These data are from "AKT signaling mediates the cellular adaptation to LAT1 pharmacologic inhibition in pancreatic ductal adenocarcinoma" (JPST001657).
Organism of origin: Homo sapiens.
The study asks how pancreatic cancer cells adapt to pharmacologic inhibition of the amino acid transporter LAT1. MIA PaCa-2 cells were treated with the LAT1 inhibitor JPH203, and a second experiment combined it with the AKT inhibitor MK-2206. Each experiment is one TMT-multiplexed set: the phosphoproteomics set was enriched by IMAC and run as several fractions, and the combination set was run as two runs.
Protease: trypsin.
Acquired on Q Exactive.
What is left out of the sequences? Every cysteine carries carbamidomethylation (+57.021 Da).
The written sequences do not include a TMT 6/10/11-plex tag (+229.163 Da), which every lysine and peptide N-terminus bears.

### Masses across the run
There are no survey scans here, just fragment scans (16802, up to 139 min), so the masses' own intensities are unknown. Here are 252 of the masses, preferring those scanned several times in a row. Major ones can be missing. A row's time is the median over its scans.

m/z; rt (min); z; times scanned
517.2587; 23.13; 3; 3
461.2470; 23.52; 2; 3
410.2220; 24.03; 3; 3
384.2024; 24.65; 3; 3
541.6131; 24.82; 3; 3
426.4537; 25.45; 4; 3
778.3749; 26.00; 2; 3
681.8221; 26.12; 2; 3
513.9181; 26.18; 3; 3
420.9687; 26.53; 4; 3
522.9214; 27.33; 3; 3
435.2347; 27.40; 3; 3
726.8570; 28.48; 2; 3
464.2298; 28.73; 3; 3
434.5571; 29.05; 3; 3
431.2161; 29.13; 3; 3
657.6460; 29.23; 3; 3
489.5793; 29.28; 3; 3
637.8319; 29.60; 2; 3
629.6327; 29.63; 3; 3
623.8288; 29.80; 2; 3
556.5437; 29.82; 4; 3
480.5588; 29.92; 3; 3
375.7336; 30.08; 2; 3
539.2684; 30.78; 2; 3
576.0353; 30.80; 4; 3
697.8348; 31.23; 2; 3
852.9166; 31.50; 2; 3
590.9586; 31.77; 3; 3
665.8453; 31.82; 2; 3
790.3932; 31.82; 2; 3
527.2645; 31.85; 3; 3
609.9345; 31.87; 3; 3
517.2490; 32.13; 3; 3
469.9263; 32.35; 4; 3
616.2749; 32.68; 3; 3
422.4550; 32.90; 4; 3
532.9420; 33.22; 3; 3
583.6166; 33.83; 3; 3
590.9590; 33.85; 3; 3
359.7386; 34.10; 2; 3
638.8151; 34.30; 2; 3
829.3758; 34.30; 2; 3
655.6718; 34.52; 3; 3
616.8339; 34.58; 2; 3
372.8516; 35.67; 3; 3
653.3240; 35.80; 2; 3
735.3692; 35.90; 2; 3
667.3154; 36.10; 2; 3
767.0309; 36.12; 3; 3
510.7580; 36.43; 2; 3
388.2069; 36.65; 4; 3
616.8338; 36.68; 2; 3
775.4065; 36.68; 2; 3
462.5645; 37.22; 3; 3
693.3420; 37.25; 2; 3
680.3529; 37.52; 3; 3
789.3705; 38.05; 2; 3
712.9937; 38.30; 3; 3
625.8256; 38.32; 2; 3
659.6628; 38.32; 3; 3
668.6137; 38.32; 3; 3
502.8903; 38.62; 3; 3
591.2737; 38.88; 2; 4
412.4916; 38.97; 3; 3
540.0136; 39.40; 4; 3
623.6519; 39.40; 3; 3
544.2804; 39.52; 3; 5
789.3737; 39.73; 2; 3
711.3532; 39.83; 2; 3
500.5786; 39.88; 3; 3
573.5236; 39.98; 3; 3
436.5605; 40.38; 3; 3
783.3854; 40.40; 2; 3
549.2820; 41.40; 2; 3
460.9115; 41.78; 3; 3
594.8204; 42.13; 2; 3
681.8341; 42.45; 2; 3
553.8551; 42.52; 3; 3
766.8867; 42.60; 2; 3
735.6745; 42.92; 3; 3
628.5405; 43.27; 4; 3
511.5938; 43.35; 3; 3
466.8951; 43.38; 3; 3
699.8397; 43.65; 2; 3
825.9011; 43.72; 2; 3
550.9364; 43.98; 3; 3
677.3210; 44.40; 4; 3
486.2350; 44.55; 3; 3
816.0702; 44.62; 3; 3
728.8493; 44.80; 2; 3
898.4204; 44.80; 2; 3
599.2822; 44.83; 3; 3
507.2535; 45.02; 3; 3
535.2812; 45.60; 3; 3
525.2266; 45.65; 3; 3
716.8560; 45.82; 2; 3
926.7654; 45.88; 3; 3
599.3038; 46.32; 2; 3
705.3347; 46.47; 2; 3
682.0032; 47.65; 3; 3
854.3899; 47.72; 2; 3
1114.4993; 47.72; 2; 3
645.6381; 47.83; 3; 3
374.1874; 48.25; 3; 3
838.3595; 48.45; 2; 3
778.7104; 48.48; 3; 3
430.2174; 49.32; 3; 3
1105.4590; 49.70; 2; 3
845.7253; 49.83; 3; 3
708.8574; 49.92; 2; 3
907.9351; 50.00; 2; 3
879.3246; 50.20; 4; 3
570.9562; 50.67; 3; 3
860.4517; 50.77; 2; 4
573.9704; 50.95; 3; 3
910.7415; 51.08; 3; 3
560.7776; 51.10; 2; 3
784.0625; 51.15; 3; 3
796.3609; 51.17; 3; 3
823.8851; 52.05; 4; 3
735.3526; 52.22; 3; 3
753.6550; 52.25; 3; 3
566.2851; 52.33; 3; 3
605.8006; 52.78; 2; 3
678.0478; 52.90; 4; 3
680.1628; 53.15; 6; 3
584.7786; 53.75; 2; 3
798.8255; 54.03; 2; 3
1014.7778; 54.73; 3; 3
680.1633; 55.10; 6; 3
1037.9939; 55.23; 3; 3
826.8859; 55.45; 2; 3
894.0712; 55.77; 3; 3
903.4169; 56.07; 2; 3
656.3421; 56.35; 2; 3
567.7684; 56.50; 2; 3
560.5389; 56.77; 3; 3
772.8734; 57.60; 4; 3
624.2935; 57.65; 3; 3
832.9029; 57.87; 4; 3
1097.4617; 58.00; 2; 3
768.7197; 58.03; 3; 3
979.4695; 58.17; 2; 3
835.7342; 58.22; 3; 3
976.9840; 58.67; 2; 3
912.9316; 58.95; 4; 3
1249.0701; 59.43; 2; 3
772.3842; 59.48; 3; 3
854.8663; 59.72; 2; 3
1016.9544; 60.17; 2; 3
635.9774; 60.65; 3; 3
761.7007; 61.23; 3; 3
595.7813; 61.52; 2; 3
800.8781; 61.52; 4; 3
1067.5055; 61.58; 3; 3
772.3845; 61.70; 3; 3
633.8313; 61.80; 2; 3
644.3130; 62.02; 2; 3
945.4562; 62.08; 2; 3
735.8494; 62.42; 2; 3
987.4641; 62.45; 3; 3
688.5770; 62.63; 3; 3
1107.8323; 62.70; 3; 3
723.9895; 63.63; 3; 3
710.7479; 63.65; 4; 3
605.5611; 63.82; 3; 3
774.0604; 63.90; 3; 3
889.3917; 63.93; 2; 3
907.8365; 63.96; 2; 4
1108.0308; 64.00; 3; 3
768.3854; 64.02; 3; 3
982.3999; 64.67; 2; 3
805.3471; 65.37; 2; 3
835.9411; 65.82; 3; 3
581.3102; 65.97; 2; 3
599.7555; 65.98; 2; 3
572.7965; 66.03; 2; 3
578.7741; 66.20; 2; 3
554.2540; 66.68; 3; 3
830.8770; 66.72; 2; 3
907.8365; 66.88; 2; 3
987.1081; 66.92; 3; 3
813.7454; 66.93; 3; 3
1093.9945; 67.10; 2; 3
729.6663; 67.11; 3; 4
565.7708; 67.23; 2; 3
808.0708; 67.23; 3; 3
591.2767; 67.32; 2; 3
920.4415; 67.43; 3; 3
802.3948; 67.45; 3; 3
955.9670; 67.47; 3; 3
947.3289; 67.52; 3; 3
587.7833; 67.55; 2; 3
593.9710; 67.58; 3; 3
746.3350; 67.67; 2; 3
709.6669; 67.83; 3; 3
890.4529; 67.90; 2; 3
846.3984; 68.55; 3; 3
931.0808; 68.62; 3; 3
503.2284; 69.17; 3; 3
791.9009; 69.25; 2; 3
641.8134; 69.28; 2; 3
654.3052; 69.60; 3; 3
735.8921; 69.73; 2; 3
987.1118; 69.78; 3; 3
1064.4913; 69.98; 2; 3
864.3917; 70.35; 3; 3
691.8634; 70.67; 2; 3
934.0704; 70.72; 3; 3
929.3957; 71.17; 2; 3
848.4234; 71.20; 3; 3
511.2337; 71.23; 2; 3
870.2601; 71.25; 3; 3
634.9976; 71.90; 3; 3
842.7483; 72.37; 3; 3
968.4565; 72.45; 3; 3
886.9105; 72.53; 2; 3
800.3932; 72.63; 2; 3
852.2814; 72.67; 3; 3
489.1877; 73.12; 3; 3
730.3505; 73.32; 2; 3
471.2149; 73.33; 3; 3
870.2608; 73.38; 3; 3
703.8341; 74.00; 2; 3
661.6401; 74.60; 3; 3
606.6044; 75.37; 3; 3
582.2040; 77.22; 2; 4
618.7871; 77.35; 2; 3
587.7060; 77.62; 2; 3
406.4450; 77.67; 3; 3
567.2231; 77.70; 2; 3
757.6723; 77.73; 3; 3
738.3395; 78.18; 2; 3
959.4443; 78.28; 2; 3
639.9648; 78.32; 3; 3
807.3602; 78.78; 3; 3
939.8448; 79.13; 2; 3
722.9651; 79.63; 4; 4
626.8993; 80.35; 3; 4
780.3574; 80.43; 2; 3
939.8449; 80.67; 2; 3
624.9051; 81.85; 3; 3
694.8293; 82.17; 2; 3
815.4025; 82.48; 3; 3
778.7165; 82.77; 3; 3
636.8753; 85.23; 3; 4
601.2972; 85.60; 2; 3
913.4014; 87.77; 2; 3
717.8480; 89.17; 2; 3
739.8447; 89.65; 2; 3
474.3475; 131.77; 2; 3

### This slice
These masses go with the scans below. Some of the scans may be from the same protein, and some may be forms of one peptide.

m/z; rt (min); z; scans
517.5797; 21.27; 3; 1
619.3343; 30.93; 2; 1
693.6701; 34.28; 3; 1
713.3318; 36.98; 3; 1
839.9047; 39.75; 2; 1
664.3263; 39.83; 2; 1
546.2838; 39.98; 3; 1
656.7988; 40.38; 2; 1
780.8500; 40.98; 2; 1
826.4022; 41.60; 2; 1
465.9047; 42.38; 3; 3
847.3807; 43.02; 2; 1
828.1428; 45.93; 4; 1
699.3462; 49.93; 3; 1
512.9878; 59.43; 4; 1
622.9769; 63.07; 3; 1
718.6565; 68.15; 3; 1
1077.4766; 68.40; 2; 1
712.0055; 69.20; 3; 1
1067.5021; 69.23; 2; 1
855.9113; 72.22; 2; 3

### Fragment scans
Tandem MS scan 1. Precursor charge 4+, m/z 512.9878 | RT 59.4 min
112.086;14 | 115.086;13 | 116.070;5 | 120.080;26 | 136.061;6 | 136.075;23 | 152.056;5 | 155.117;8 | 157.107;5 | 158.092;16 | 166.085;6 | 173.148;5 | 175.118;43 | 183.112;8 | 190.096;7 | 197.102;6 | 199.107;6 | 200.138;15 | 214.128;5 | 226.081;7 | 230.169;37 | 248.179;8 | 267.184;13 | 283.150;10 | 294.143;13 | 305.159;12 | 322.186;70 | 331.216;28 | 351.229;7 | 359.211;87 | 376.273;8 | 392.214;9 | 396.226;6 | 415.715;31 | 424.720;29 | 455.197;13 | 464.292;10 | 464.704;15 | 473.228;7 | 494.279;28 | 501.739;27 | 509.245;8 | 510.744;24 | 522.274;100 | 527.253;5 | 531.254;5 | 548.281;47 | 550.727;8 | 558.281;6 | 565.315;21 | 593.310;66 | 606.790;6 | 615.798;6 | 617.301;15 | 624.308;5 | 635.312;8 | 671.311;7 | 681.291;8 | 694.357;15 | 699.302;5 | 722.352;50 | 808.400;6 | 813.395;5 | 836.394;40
What each peak is: y1 (175.118), y2 (322.186), y4 (548.281), y7 2+ (464.704), y9 2+ (550.727), b1 (359.211), b2 (522.274), b3 (593.310), b4 (722.352), b5 (836.394), y1-H2O (157.107), y1-NH3 (158.092), y2-NH3 (305.159), y4-NH3 (531.254), y5-H3PO4 (617.301), y7-H3PO4 2+ (415.715), y8-H3PO4 2+ (473.228), y9-H3PO4 2+ (501.739), y10-H3PO4 2+ (558.281), a1 (331.216), a2 (494.279), a3 (565.315), a4 (694.357), a5 (808.400), GR internal (214.128), imm R-NH3 (112.086), imm F (120.080), imm Y (136.075), intact tag (230.169)
Proposed peptide: EYAENIGDGRS[Phospho]PEFR [near certain]
Protein: Beta-catenin-like protein 1 (CTNNBL1, Q8WYA6)

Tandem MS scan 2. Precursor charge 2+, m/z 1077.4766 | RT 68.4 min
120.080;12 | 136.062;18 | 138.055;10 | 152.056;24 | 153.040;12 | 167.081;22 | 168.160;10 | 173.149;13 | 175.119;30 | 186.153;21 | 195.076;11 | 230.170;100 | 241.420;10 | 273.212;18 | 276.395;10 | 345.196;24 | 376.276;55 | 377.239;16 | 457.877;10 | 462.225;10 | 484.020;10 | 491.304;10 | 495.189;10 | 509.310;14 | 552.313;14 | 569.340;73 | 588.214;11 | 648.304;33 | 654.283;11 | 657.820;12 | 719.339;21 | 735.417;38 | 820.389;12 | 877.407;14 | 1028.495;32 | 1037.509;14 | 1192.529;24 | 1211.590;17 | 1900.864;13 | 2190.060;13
What each peak is: y1 (175.119), y5 (569.340), b1 (345.196), b4 (648.304), b5 (719.339), b6 (820.389), b7 (877.407), b9 (1192.529), y5-NH3 (552.313), y7-H3PO4 (735.417), precursor-H3PO4 2+ (1028.495), intact tag (230.170)
Proposed peptide: DSSEATGWEEPS[Phospho]PPSIR [very likely]
Protein: Trinucleotide repeat-containing gene 6C protein (TNRC6C, Q9HCJ0)

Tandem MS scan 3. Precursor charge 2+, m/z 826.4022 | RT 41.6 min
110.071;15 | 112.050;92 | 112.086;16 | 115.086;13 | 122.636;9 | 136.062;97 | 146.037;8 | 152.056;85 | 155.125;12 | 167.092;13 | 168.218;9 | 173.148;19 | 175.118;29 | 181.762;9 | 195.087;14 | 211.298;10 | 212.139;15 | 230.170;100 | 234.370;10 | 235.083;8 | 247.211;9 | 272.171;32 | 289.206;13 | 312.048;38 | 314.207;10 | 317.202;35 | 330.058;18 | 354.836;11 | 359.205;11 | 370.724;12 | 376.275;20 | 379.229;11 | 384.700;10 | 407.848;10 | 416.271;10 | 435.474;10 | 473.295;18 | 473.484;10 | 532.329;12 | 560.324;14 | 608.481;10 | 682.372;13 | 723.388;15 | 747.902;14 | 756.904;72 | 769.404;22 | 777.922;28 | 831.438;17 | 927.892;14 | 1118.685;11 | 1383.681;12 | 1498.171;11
What each peak is: y1 (175.118), y2 (272.171), b1 (317.202), b2 (416.271), b3 (473.295), b4 (560.324), b7 (831.438), y6-H3PO4 (723.388), a1 (289.206), a4 (532.329), imm R-NH3 (112.086), intact tag (230.170)
Proposed peptide: SVGSVGDS[Phospho]PREPR [near certain]
Protein: Zinc finger CCCH domain-containing protein 3 (ZC3H3, Q8IXZ2)

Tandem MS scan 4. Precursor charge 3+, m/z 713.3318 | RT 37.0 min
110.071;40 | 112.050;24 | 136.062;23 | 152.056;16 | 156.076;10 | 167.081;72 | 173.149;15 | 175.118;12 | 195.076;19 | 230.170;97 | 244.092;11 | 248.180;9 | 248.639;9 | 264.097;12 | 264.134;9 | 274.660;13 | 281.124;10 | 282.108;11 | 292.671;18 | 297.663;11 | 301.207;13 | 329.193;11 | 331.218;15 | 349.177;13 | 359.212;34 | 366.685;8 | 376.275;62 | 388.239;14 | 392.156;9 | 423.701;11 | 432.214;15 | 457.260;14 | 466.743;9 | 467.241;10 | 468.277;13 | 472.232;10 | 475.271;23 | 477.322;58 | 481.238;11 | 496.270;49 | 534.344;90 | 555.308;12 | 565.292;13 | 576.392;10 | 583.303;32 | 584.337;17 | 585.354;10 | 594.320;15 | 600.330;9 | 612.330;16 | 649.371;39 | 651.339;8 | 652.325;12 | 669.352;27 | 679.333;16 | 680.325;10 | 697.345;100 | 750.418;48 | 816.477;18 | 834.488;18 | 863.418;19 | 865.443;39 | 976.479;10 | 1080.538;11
What each peak is: y1 (376.275), y2 (477.322), y3 (534.344), y4 (649.371), y5 (750.418), y6 (865.443), y8 (1080.538), b1 (359.212), b2 (496.270), b2 2+ (248.639), b3 (583.303), b4 (697.345), b4 2+ (349.177), y7-NH3 (976.479), b3-H2O (565.292), b4-H2O (679.333), b4-NH3 (680.325), b6-H3PO4 (863.418), b6-H3PO4 2+ (432.214), a1 (331.218), a2 (468.277), a3 (555.308), a4 (669.352), QD internal (244.092), imm H (110.071), intact tag (230.170)
Proposed peptide: EHSNPS[Phospho]PSQDTDGTK [near certain]
Protein: Signal-induced proliferation-associated 1-like protein 3 (SIPA1L3, O60292)

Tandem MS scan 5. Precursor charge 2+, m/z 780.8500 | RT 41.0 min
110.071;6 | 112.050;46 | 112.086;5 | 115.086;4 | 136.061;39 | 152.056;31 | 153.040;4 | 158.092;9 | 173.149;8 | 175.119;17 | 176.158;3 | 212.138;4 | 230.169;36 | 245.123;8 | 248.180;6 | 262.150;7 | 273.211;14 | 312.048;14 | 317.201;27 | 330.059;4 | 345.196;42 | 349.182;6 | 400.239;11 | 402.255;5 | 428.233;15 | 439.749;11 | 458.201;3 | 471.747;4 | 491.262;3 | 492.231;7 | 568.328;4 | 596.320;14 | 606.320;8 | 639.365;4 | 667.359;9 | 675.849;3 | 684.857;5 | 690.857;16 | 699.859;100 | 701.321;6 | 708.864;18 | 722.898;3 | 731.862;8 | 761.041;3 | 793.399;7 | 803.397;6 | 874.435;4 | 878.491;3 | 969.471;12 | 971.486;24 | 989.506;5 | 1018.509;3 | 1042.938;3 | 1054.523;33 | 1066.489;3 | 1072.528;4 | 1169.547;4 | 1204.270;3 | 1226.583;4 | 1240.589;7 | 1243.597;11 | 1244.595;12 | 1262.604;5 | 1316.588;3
What each peak is: y1 (175.119), y2 (262.150), y3 (349.182), y6 (606.320), b1 (345.196), b2 (492.231), y1-NH3 (158.092), y2-NH3 (245.123), y9-H3PO4 (803.397), y10-H3PO4 (874.435), y11-H3PO4 (971.486), b2-CH4SO (428.233), b4-CH4SO (596.320), b5-CH4SO (667.359), a1 (317.201), precursor-H3PO4 2+ (731.862), imm R-NH3 (112.086), intact tag (230.169)
Proposed peptide: DM[Oxidation]PAAGS[Phospho]LGSSSR [near certain]
Protein: Protocadherin Fat 1 (FAT1, Q14517)

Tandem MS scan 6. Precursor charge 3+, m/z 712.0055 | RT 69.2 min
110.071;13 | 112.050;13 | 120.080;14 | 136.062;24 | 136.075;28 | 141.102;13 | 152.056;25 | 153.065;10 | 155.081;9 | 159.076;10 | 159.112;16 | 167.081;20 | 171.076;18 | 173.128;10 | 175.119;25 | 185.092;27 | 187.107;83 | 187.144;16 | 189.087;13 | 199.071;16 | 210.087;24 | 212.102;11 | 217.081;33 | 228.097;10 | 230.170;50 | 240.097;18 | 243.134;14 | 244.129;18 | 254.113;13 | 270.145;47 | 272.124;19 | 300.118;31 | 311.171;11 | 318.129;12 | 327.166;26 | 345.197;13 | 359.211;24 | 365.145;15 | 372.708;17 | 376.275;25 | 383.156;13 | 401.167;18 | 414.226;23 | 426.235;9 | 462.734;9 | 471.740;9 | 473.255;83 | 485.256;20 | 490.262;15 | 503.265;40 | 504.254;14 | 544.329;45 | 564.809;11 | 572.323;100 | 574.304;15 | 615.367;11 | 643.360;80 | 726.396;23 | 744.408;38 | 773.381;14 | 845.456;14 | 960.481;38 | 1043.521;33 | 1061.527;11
What each peak is: b1 (359.211), b2 (473.255), b3 (572.323), b4 (643.360), b5 (744.408), b6 (845.456), b7 (960.481), b8 (1061.527), y2-H3PO4 (187.107), b5-H2O (726.396), b8-H2O (1043.521), a3 (544.329), a4 (615.367), TTD-H2O internal (300.118), TTD internal (318.129), intact tag (230.170)
Proposed peptide: ENVATTDTLESTTVGTS[Phospho]V [toss-up]; else ENVATTDTLES[Phospho]TTVGTSV [long shot]; else ENVATTDTLESTT[Phospho]VGTSV [long shot]; else ENVATTDTLEST[Phospho]TVGTSV [long shot]
Same sequence; the site is what is uncertain.
Protein: Lysine--tRNA ligase (KARS1, Q15046)

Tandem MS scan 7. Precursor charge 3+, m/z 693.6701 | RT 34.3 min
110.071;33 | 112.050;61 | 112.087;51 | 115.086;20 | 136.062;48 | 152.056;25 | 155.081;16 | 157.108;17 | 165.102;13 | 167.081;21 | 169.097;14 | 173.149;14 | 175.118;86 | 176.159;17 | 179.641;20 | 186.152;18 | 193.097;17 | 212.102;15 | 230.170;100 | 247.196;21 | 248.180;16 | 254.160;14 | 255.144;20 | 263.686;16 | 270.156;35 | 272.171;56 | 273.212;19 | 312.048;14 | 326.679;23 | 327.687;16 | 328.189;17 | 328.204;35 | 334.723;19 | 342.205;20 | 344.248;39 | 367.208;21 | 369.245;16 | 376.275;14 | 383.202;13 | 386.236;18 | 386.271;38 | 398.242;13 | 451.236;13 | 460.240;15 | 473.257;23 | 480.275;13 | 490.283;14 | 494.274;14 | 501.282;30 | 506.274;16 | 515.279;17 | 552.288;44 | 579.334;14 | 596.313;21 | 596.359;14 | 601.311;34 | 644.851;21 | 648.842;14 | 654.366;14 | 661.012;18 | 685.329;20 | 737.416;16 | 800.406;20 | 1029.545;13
What each peak is: y1 (175.118), b2 (473.257), b3 (601.311), b5 (800.406), y1-H2O (157.108), y5-H3PO4 (596.359), imm R-NH3 (112.087), intact tag (230.170)
Proposed peptide: ENQQATSGPNQPS[Phospho]VRR selected as M+1 [long shot]
Protein: Y-box-binding protein 3 (YBX3, P16989), if the peptide is right

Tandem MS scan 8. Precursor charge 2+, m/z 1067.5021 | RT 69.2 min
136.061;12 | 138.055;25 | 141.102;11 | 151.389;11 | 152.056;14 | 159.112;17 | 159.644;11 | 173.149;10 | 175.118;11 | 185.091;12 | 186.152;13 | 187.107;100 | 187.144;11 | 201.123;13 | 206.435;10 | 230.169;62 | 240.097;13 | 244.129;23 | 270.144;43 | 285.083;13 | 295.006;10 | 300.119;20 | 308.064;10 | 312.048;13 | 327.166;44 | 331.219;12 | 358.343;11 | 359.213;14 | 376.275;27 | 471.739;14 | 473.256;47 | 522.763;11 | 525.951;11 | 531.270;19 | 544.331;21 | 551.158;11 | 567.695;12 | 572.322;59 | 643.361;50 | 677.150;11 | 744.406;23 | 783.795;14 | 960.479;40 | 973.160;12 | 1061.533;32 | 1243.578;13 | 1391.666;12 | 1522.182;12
What each peak is: y2 (285.083), b1 (359.213), b2 (473.256), b3 (572.322), b4 (643.361), b5 (744.406), b7 (960.479), b8 (1061.533), y2-H3PO4 (187.107), a1 (331.219), a3 (544.331), TV internal (201.123), intact tag (230.169)
Proposed peptide: ENVATTDTLESTTVGTS[Phospho]V [likely]; else ENVATTDTLES[Phospho]TTVGTSV [long shot]; else ENVATTDTLESTT[Phospho]VGTSV [long shot]
Same sequence; the site is what is uncertain.
Protein: Lysine--tRNA ligase (KARS1, Q15046)

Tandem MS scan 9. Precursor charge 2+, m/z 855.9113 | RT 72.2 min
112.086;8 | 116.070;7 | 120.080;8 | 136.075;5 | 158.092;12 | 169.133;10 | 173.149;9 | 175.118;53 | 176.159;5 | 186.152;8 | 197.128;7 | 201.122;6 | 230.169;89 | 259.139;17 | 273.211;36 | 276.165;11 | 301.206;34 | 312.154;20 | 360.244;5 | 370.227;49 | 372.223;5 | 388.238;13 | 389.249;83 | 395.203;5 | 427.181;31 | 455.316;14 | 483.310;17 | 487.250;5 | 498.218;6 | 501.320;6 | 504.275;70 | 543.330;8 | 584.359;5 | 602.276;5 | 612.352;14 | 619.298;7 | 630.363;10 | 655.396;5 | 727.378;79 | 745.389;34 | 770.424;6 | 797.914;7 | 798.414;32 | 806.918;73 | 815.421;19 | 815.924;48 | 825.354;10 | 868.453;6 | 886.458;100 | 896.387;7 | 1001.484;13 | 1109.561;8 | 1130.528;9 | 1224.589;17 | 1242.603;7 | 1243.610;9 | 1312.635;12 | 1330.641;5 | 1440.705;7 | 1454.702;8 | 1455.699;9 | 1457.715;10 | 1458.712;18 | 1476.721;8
What each peak is: y1 (175.118), y2 (276.165), y3 (389.249), y4 (504.275), y5 (619.298), y7 (815.421), y8 (886.458), y9 (1001.484), y10 (1130.528), y11 (1243.610), b1 (301.206), b5 (825.354), b6 (896.387), y1-NH3 (158.092), y2-NH3 (259.139), y3-NH3 (372.223), y4-NH3 (487.250), y5-NH3 (602.276), y8-H2O (868.453), y12-H3PO4 (1312.635), b2-H3PO4 (370.227), b3-H3PO4 (483.310), b4-H3PO4 (612.352), b5-H3PO4 (727.378), b6-H3PO4 (798.414), b9-H3PO4 (1109.561), b10-H3PO4 (1224.589), a1 (273.211), precursor-H3PO4 2+ (806.918), PV-CO internal (169.133), PV internal (197.128), PVD internal (312.154), PVDD internal (427.181), imm R-NH3 (112.086), intact tag (230.169)
Proposed peptide: AS[Phospho]LEDAPVDDLTR [near certain]
Protein: Zinc finger CCCH-type antiviral protein 1 (ZC3HAV1, Q7Z2W4)

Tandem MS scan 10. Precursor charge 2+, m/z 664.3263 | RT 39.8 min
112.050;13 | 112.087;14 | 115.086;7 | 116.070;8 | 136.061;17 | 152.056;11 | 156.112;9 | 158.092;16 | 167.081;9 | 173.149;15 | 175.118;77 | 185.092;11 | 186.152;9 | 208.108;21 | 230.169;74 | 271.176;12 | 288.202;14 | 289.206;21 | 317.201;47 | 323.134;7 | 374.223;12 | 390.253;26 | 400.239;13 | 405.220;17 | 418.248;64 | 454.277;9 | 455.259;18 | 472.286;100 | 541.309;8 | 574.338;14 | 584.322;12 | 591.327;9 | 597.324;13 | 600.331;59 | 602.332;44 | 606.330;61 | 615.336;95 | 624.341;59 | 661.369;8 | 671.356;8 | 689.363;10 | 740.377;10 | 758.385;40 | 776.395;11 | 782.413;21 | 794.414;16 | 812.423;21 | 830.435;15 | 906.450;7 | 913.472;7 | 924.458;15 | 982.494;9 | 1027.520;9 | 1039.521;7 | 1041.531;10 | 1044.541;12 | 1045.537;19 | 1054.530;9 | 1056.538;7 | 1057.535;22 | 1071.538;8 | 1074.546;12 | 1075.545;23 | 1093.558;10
What each peak is: y1 (175.118), y2 (288.202), y4 (472.286), b1 (317.201), b2 (418.248), b4 (602.332), b5 (689.363), y1-NH3 (158.092), y2-NH3 (271.176), y4-H2O (454.277), y4-NH3 (455.259), y5-H3PO4 (541.309), y8-H3PO4 (812.423), y9-H3PO4 (913.472), b2-H2O (400.239), b4-H2O (584.322), b5-H2O (671.356), b6-H3PO4 (758.385), a1 (289.206), a2 (390.253), a4 (574.338), a5 (661.369), precursor-H3PO4 2+ (615.336), PS-H2O internal (167.081), PS internal (185.092), imm R-NH3 (112.087), intact tag (230.169)
Proposed peptide: STPSSS[Phospho]PSLR [near certain]
Protein: Protein Aster-A (GRAMD1A, Q96CP6)

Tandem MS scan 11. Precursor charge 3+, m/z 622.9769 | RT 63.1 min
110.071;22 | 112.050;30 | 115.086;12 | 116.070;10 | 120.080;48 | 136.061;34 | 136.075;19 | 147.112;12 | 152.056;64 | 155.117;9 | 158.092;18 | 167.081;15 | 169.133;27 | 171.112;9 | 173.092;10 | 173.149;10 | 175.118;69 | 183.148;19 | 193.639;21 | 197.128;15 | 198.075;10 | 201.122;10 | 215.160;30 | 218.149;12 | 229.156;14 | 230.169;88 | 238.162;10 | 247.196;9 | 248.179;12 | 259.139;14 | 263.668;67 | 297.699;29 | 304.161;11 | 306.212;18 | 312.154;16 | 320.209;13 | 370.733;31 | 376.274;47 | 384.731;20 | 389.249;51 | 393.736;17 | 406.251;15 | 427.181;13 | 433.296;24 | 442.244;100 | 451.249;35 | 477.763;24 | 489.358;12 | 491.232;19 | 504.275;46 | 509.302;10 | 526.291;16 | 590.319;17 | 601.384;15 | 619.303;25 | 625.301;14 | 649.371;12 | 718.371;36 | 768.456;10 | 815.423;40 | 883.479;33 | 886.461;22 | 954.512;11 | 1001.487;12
Compared with scan 9, the neutral mass is about 156.10 Da heavier. Shared peaks include scan 9's y1, y3, y4, y5, y7, y8 and y9.
What each peak is: y1 (175.118), y3 (389.249), y4 (504.275), y5 (619.303), y6 (718.371), y7 (815.423), y8 (886.461), y9 (1001.487), b1 2+ (193.639), b2 2+ (229.156), b6 2+ (491.232), y1-NH3 (158.092), y2-NH3 (259.139), b3-H3PO4 2+ (263.668), b4-H3PO4 2+ (320.209), b5-H3PO4 (768.456), b5-H3PO4 2+ (384.731), b6-H3PO4 (883.479), b6-H3PO4 2+ (442.244), b7-H3PO4 (954.512), b7-H3PO4 2+ (477.763), b8-H3PO4 2+ (526.291), precursor-H3PO4 3+ (590.319), PV-CO internal (169.133), PV internal (197.128), PVD internal (312.154), PVDD internal (427.181), intact tag (230.169)
Proposed peptide: RAS[Phospho]LEDAPVDDLTR [near certain]
Protein: Zinc finger CCCH-type antiviral protein 1 (ZC3HAV1, Q7Z2W4)

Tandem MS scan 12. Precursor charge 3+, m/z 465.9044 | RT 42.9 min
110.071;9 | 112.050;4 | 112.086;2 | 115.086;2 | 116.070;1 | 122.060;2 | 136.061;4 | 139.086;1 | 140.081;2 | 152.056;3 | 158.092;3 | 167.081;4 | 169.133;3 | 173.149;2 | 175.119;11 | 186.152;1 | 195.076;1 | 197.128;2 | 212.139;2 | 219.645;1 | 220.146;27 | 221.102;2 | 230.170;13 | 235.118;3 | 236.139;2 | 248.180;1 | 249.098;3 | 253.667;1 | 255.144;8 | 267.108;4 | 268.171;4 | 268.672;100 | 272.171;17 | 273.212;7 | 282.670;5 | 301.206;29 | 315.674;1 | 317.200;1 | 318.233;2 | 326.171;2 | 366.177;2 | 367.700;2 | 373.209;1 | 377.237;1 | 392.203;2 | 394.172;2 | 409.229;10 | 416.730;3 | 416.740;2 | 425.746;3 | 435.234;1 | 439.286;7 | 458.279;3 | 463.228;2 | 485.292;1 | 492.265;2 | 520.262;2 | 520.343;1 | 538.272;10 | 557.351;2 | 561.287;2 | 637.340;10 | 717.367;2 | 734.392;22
What each peak is: y1 (175.119), y2 (272.171), y3 (409.229), y4 (538.272), y5 (637.340), y6 (734.392), y6 2+ (367.700), b1 (301.206), y1-NH3 (158.092), y2-NH3 (255.144), y3-NH3 (392.203), y4-H2O (520.262), y6-NH3 (717.367), a1 (273.212), PVE internal (326.171), VEH internal (366.177), PVEH internal (463.228), imm H (110.071), imm R-NH3 (112.086), intact tag (230.170)
Proposed peptide: APS[Phospho]PPVEHPR [near certain]
Protein: Proline and serine-rich protein 2 (PROSER2, Q86WR7)

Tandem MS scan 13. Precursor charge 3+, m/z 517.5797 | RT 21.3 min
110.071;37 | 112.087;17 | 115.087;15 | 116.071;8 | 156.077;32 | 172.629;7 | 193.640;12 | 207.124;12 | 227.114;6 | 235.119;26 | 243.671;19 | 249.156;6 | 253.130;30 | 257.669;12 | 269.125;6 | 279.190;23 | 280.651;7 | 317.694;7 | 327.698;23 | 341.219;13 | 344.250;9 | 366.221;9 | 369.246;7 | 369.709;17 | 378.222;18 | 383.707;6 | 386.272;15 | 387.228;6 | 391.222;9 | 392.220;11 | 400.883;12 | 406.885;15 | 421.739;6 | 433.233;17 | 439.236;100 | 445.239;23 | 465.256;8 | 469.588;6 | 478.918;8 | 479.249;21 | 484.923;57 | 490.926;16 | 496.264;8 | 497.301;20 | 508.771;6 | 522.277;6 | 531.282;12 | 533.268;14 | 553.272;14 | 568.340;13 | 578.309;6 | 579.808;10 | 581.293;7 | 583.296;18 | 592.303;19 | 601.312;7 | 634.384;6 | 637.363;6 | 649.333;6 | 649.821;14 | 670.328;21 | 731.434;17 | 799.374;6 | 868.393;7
What each peak is: y1 (156.077), y2 (253.130), y4 (496.264), y5 (583.296), y6 (670.328), y7 (799.374), b1 (386.272), b1 2+ (193.640), b2 2+ (257.669), y2-H2O (235.119), y3-H2O (391.222), y8-H3PO4 (868.393), b2-NH3 (497.301), b2-NH3 2+ (249.156), b3-NH3 (568.340), b4-H3PO4 2+ (327.698), b5-H3PO4 2+ (392.220), b7-H3PO4 2+ (479.249), precursor-H3PO4 3+ (484.923), imm H (110.071), imm R-NH3 (112.087)
Proposed peptide: RQAS[Phospho]ESSSRPH [near certain]
Protein: Uridine-cytidine kinase 2 (UCK2, Q9BZX2)

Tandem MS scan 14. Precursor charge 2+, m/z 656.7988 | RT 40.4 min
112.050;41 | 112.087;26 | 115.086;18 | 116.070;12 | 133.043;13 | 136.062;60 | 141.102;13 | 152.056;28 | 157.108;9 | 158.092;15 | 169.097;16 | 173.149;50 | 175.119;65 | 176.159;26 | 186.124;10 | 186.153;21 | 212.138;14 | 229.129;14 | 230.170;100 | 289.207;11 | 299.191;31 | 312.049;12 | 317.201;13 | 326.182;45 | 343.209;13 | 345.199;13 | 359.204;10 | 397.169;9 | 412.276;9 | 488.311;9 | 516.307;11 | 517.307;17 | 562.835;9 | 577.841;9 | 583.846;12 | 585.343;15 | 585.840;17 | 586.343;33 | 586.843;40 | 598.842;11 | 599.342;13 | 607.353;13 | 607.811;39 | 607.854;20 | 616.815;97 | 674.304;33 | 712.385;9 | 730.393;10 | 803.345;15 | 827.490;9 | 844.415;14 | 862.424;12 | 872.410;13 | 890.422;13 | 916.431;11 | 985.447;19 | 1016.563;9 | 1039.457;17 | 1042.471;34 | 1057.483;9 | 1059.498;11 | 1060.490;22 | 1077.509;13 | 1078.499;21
What each peak is: y1 (175.119), y3 (343.209), y7 (674.304), y8 (803.345), y9 (916.431), b1 (397.169), y1-H2O (157.108), y1-NH3 (158.092), y2-NH3 (229.129), y3-NH3 (326.182), b2-H3PO4 (412.276), b6-H3PO4 (712.385), b7-H3PO4 (872.410), precursor-H3PO4 2+ (607.811), imm R-NH3 (112.087), imm C(cam) (133.043), intact tag (230.170)
Proposed peptide: S[Phospho]LEGGGCPAR [near certain]
Protein: FH1/FH2 domain-containing protein 1 (FHOD1, Q9Y613)

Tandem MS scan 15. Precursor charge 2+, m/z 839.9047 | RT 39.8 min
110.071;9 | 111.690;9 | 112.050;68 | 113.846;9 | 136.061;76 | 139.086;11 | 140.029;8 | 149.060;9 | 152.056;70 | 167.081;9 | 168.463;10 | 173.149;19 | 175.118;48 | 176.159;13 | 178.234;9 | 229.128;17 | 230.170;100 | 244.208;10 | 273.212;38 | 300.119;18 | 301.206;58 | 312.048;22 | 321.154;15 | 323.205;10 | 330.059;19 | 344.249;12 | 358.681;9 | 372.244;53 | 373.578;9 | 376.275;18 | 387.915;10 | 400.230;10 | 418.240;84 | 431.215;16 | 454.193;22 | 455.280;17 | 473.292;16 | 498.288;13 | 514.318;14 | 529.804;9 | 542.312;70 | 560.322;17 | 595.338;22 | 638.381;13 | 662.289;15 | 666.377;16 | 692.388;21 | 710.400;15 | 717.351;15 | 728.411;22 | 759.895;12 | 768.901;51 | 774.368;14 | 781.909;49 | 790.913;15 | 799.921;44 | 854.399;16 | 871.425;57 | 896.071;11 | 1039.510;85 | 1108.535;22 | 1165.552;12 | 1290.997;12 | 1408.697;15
What each peak is: y1 (175.118), y4 (418.240), y7 (717.351), y8 (774.368), y9 (871.425), y11 (1039.510), b1 (301.206), b2 (372.244), b3 (473.292), y2-NH3 (229.128), y4-H2O (400.230), y9-NH3 (854.399), y12-H3PO4 (1108.535), b3-H2O (455.280), b4-H3PO4 (542.312), b6-H3PO4 (710.400), a1 (273.212), a2 (344.249), precursor-H3PO4 2+ (790.913), PSD internal (300.119), PGPSD internal (454.193), intact tag (230.170)
Proposed peptide: AATS[Phospho]PAPGPSDATAR [near certain]
Protein: Zinc finger CCCH domain-containing protein 3 (ZC3H3, Q8IXZ2)

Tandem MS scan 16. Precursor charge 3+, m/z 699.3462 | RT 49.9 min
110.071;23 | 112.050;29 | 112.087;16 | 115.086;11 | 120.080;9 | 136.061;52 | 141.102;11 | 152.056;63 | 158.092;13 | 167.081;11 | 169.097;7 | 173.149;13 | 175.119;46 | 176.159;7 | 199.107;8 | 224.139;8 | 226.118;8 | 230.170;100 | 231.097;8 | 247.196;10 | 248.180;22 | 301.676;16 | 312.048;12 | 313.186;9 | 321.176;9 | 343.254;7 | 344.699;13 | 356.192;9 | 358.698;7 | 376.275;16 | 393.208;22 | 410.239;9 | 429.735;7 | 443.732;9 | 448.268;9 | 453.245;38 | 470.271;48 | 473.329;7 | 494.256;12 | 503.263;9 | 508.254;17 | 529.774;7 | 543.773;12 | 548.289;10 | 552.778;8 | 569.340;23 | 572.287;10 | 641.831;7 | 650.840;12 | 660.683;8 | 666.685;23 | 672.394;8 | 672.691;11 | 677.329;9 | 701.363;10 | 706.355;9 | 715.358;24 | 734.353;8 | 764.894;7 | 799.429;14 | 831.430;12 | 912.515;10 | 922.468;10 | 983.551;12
What each peak is: y1 (175.119), y4 (470.271), y5 (569.340), y7 (799.429), y8 (912.515), y9 (983.551), b3 2+ (301.676), b4 2+ (358.698), y1-NH3 (158.092), y3-NH3 (356.192), y4-NH3 (453.245), y10-NH3 2+ (548.289), y12-H3PO4 2+ (641.831), b5-H3PO4 2+ (393.208), b6-H3PO4 2+ (443.732), b7-H3PO4 2+ (508.254), b8-H3PO4 2+ (543.773), b10-H3PO4 2+ (650.840), b11-H3PO4 2+ (715.358), b12-H3PO4 2+ (764.894), precursor-H3PO4 3+ (666.685), imm R-NH3 (112.087), intact tag (230.170)
Proposed peptide: SERNS[Phospho]TEALTEVPPTR [very likely]; else SERNST[Phospho]EALTEVPPTR [long shot]
Same sequence; the site is what is uncertain.
Protein: E3 ubiquitin-protein ligase RLIM (RLIM, Q9NVW2)

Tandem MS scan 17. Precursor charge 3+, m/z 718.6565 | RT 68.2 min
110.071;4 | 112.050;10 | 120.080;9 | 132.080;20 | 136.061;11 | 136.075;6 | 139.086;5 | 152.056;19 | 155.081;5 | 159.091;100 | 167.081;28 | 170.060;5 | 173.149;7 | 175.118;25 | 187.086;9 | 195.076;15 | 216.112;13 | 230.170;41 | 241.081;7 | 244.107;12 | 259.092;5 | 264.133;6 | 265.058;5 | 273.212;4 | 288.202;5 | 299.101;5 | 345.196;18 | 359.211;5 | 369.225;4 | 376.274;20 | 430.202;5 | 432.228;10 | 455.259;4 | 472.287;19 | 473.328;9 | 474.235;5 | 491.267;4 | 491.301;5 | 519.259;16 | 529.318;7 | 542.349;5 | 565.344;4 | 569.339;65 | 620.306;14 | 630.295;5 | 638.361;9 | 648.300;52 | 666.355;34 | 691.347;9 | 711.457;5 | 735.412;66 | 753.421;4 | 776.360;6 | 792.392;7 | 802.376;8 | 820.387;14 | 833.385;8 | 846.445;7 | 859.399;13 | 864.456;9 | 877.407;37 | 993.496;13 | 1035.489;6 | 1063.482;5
Same neutral mass as scan 2, in a different charge state and at about the same time. Shared peaks include that scan's b1, b4, b6, b7, y1 and y5.
What each peak is: y1 (175.118), y2 (288.202), y4 (472.287), y5 (569.339), y7 (833.385), b1 (345.196), b2 (432.228), b3 (519.259), b4 (648.300), b6 (820.387), b7 (877.407), b8 (1063.482), y4-NH3 (455.259), y6-H3PO4 (638.361), y7-H3PO4 (735.412), y8-H3PO4 (864.456), y9-H3PO4 (993.496), b4-H2O (630.295), b6-H2O (802.376), b7-H2O (859.399), a3 (491.267), a4 (620.306), a6 (792.392), a8 (1035.489), GW-CO internal (216.112), EE-H2O internal (241.081), GW internal (244.107), EE internal (259.092), PS[Phospho] internal (265.058), imm W (159.091), intact tag (230.170)
Proposed peptide: DSSEATGWEEPS[Phospho]PPSIR [near certain]
Protein: Trinucleotide repeat-containing gene 6C protein (TNRC6C, Q9HCJ0)

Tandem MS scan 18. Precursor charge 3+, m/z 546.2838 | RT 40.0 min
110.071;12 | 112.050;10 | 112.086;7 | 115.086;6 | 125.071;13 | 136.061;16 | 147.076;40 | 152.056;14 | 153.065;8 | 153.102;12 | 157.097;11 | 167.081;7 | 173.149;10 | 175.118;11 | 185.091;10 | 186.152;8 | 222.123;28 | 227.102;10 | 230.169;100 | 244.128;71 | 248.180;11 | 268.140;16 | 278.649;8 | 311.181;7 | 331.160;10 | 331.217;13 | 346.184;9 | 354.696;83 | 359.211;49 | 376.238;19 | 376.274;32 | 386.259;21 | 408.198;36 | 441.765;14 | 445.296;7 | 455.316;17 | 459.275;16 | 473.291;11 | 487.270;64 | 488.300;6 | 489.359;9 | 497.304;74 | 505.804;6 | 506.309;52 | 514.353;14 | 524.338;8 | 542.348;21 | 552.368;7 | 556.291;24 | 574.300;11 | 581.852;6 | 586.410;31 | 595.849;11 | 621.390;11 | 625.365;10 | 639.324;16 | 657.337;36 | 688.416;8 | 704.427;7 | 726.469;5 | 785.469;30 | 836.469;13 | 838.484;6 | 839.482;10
What each peak is: y1 (147.076), y2 (244.128), y3 (331.160), y4 (688.416), y5 (785.469), y6 2+ (441.765), b1 (359.211), b2 (487.270), b3 (574.300), y2-NH3 (227.102), b3-H2O (556.291), b4-H3PO4 (657.337), a1 (331.217), a2 (459.275), PKS-H2O internal (524.338), PKS internal (542.348), PPK internal (552.368), intact tag (230.169)
Proposed peptide: EQST[Phospho]PPKSPQ [very likely]; else EQS[Phospho]TPPKSPQ [long shot]
Same sequence; the site is what is uncertain.
Protein: La-related protein 4B (LARP4B, Q92615)

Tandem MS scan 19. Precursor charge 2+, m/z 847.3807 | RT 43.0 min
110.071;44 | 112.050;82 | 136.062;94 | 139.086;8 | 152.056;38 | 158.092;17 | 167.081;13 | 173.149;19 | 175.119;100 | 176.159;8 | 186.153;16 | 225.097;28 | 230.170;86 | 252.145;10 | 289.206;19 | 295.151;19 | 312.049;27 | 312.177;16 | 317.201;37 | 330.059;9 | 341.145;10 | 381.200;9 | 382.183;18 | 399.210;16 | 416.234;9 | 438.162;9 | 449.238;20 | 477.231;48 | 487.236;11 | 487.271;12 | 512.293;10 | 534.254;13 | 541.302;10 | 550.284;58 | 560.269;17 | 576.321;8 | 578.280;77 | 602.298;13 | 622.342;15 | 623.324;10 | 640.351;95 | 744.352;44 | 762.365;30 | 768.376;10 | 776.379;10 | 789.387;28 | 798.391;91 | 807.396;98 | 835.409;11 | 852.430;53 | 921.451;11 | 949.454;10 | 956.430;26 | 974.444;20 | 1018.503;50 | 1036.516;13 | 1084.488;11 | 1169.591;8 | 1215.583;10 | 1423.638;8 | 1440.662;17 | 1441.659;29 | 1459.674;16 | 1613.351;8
What each peak is: y1 (175.119), y2 (312.177), y3 (399.210), y4 (512.293), y5 (640.351), y7 (852.430), b1 (317.201), b2 (477.231), b3 (578.280), y1-NH3 (158.092), y2-NH3 (295.151), y3-H2O (381.200), y3-NH3 (382.183), y5-H2O (622.342), y5-NH3 (623.324), y7-NH3 (835.409), y8-H3PO4 (921.451), y9-H3PO4 (1018.503), b3-H2O (560.269), b5-H3PO4 (744.352), b7-H3PO4 (956.430), b8-H3PO4 (1084.488), a1 (289.206), a2 (449.238), a3 (550.284), precursor-H3PO4 2+ (798.391), SH internal (225.097), PDQ internal (341.145), imm H (110.071), intact tag (230.170)
Proposed peptide: SCTPS[Phospho]PDQISHR [near certain]
Protein: Zinc finger CCCH-type antiviral protein 1 (ZC3HAV1, Q7Z2W4)

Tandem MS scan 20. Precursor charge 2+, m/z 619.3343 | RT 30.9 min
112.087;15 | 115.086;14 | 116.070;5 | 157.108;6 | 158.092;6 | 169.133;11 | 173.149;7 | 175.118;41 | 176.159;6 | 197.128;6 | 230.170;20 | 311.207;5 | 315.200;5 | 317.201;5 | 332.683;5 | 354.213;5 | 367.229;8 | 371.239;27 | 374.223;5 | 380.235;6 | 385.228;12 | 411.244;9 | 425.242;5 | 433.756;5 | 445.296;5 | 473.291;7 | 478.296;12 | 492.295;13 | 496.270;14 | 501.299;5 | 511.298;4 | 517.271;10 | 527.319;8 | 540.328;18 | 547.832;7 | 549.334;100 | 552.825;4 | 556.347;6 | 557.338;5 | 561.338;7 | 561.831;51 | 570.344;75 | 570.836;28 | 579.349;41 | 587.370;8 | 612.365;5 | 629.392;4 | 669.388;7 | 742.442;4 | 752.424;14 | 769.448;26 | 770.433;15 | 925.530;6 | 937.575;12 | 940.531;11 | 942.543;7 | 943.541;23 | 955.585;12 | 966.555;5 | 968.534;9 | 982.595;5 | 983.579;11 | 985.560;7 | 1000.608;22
What each peak is: y1 (175.118), y3 (371.239), b1 (317.201), b2 (374.223), b3 (473.291), b4 (629.392), b4 2+ (315.200), y1-H2O (157.108), y1-NH3 (158.092), y3-NH3 (354.213), y5-H3PO4 (511.298), b4-NH3 (612.365), b5-NH3 (669.388), b6-H3PO4 (769.448), b6-H3PO4 2+ (385.228), b7-H3PO4 2+ (433.756), a3 (445.296), precursor-H3PO4 2+ (570.344), imm R-NH3 (112.087), intact tag (230.170)
Proposed peptide: SGVRGT[Phospho]PVR [near certain]
Protein: DNA replication licensing factor MCM4 (MCM4, P33991)

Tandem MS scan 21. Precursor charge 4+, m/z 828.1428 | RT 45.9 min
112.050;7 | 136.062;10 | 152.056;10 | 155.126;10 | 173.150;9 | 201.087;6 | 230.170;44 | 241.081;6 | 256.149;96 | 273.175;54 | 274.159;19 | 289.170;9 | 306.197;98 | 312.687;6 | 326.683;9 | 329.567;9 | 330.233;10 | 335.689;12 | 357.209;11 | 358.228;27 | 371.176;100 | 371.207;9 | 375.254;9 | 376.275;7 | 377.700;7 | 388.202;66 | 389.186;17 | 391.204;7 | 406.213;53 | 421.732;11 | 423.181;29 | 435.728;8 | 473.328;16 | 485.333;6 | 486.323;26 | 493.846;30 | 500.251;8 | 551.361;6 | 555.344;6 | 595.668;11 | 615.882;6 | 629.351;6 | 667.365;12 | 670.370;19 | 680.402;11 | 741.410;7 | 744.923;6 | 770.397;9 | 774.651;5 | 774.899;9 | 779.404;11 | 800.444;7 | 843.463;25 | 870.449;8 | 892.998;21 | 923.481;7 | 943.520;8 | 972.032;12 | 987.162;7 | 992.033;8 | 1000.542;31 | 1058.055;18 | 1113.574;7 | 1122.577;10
What each peak is: no ion series assigned
Proposed peptide: unidentified

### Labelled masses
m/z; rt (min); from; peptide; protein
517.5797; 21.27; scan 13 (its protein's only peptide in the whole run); RQAS[Phospho]ESSSRPH; UCK2 (rests on one peptide)
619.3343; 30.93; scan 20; SGVRGT[Phospho]PVR; MCM4
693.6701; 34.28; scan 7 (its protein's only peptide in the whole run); ENQQATSGPNQPS[Phospho]VRR selected as M+1 (only a guess); YBX3, if the peptide is right (rests on one peptide)
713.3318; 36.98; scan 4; EHSNPS[Phospho]PSQDTDGTK; SIPA1L3
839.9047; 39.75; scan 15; AATS[Phospho]PAPGPSDATAR; ZC3H3
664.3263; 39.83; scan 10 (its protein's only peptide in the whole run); STPSSS[Phospho]PSLR; GRAMD1A (rests on one peptide)
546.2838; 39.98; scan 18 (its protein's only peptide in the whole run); EQST[Phospho]PPKSPQ (site uncertain); LARP4B (rests on one peptide)
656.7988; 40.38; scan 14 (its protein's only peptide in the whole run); S[Phospho]LEGGGCPAR; FHOD1 (rests on one peptide)
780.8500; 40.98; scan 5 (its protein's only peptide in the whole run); DM[Oxidation]PAAGS[Phospho]LGSSSR; FAT1 (rests on one peptide)
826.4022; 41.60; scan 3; SVGSVGDS[Phospho]PREPR; ZC3H3
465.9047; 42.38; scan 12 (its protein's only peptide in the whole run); APS[Phospho]PPVEHPR; PROSER2 (rests on one peptide)
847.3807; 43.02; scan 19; SCTPS[Phospho]PDQISHR; ZC3HAV1
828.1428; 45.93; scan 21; unlabelled; -
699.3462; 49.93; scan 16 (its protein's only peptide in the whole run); SERNS[Phospho]TEALTEVPPTR (site uncertain); RLIM (rests on one peptide)
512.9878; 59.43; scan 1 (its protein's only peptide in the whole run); EYAENIGDGRS[Phospho]PEFR; CTNNBL1 (rests on one peptide)
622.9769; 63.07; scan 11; RAS[Phospho]LEDAPVDDLTR; ZC3HAV1
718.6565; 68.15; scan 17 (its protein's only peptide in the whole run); DSSEATGWEEPS[Phospho]PPSIR; TNRC6C (rests on one peptide)
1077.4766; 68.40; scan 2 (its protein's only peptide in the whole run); DSSEATGWEEPS[Phospho]PPSIR; TNRC6C (rests on one peptide)
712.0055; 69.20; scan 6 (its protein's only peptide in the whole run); ENVATTDTLESTTVGTS[Phospho]V (site uncertain); KARS1 (rests on one peptide)
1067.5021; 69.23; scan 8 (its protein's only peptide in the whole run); ENVATTDTLESTTVGTS[Phospho]V (site uncertain); KARS1 (rests on one peptide)
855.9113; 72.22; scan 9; AS[Phospho]LEDAPVDDLTR; ZC3HAV1

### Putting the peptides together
- Scans 3 and 15: 2 peptides of Zinc finger CCCH domain-containing protein 3 (ZC3H3, Q8IXZ2). These scans cover residues 204-216 and 807-821 of its 948 residues.
- Scans 9, 11 and 19: 3 peptides of Zinc finger CCCH-type antiviral protein 1 (ZC3HAV1, Q7Z2W4). These scans cover residues 271-295 of its 902 residues.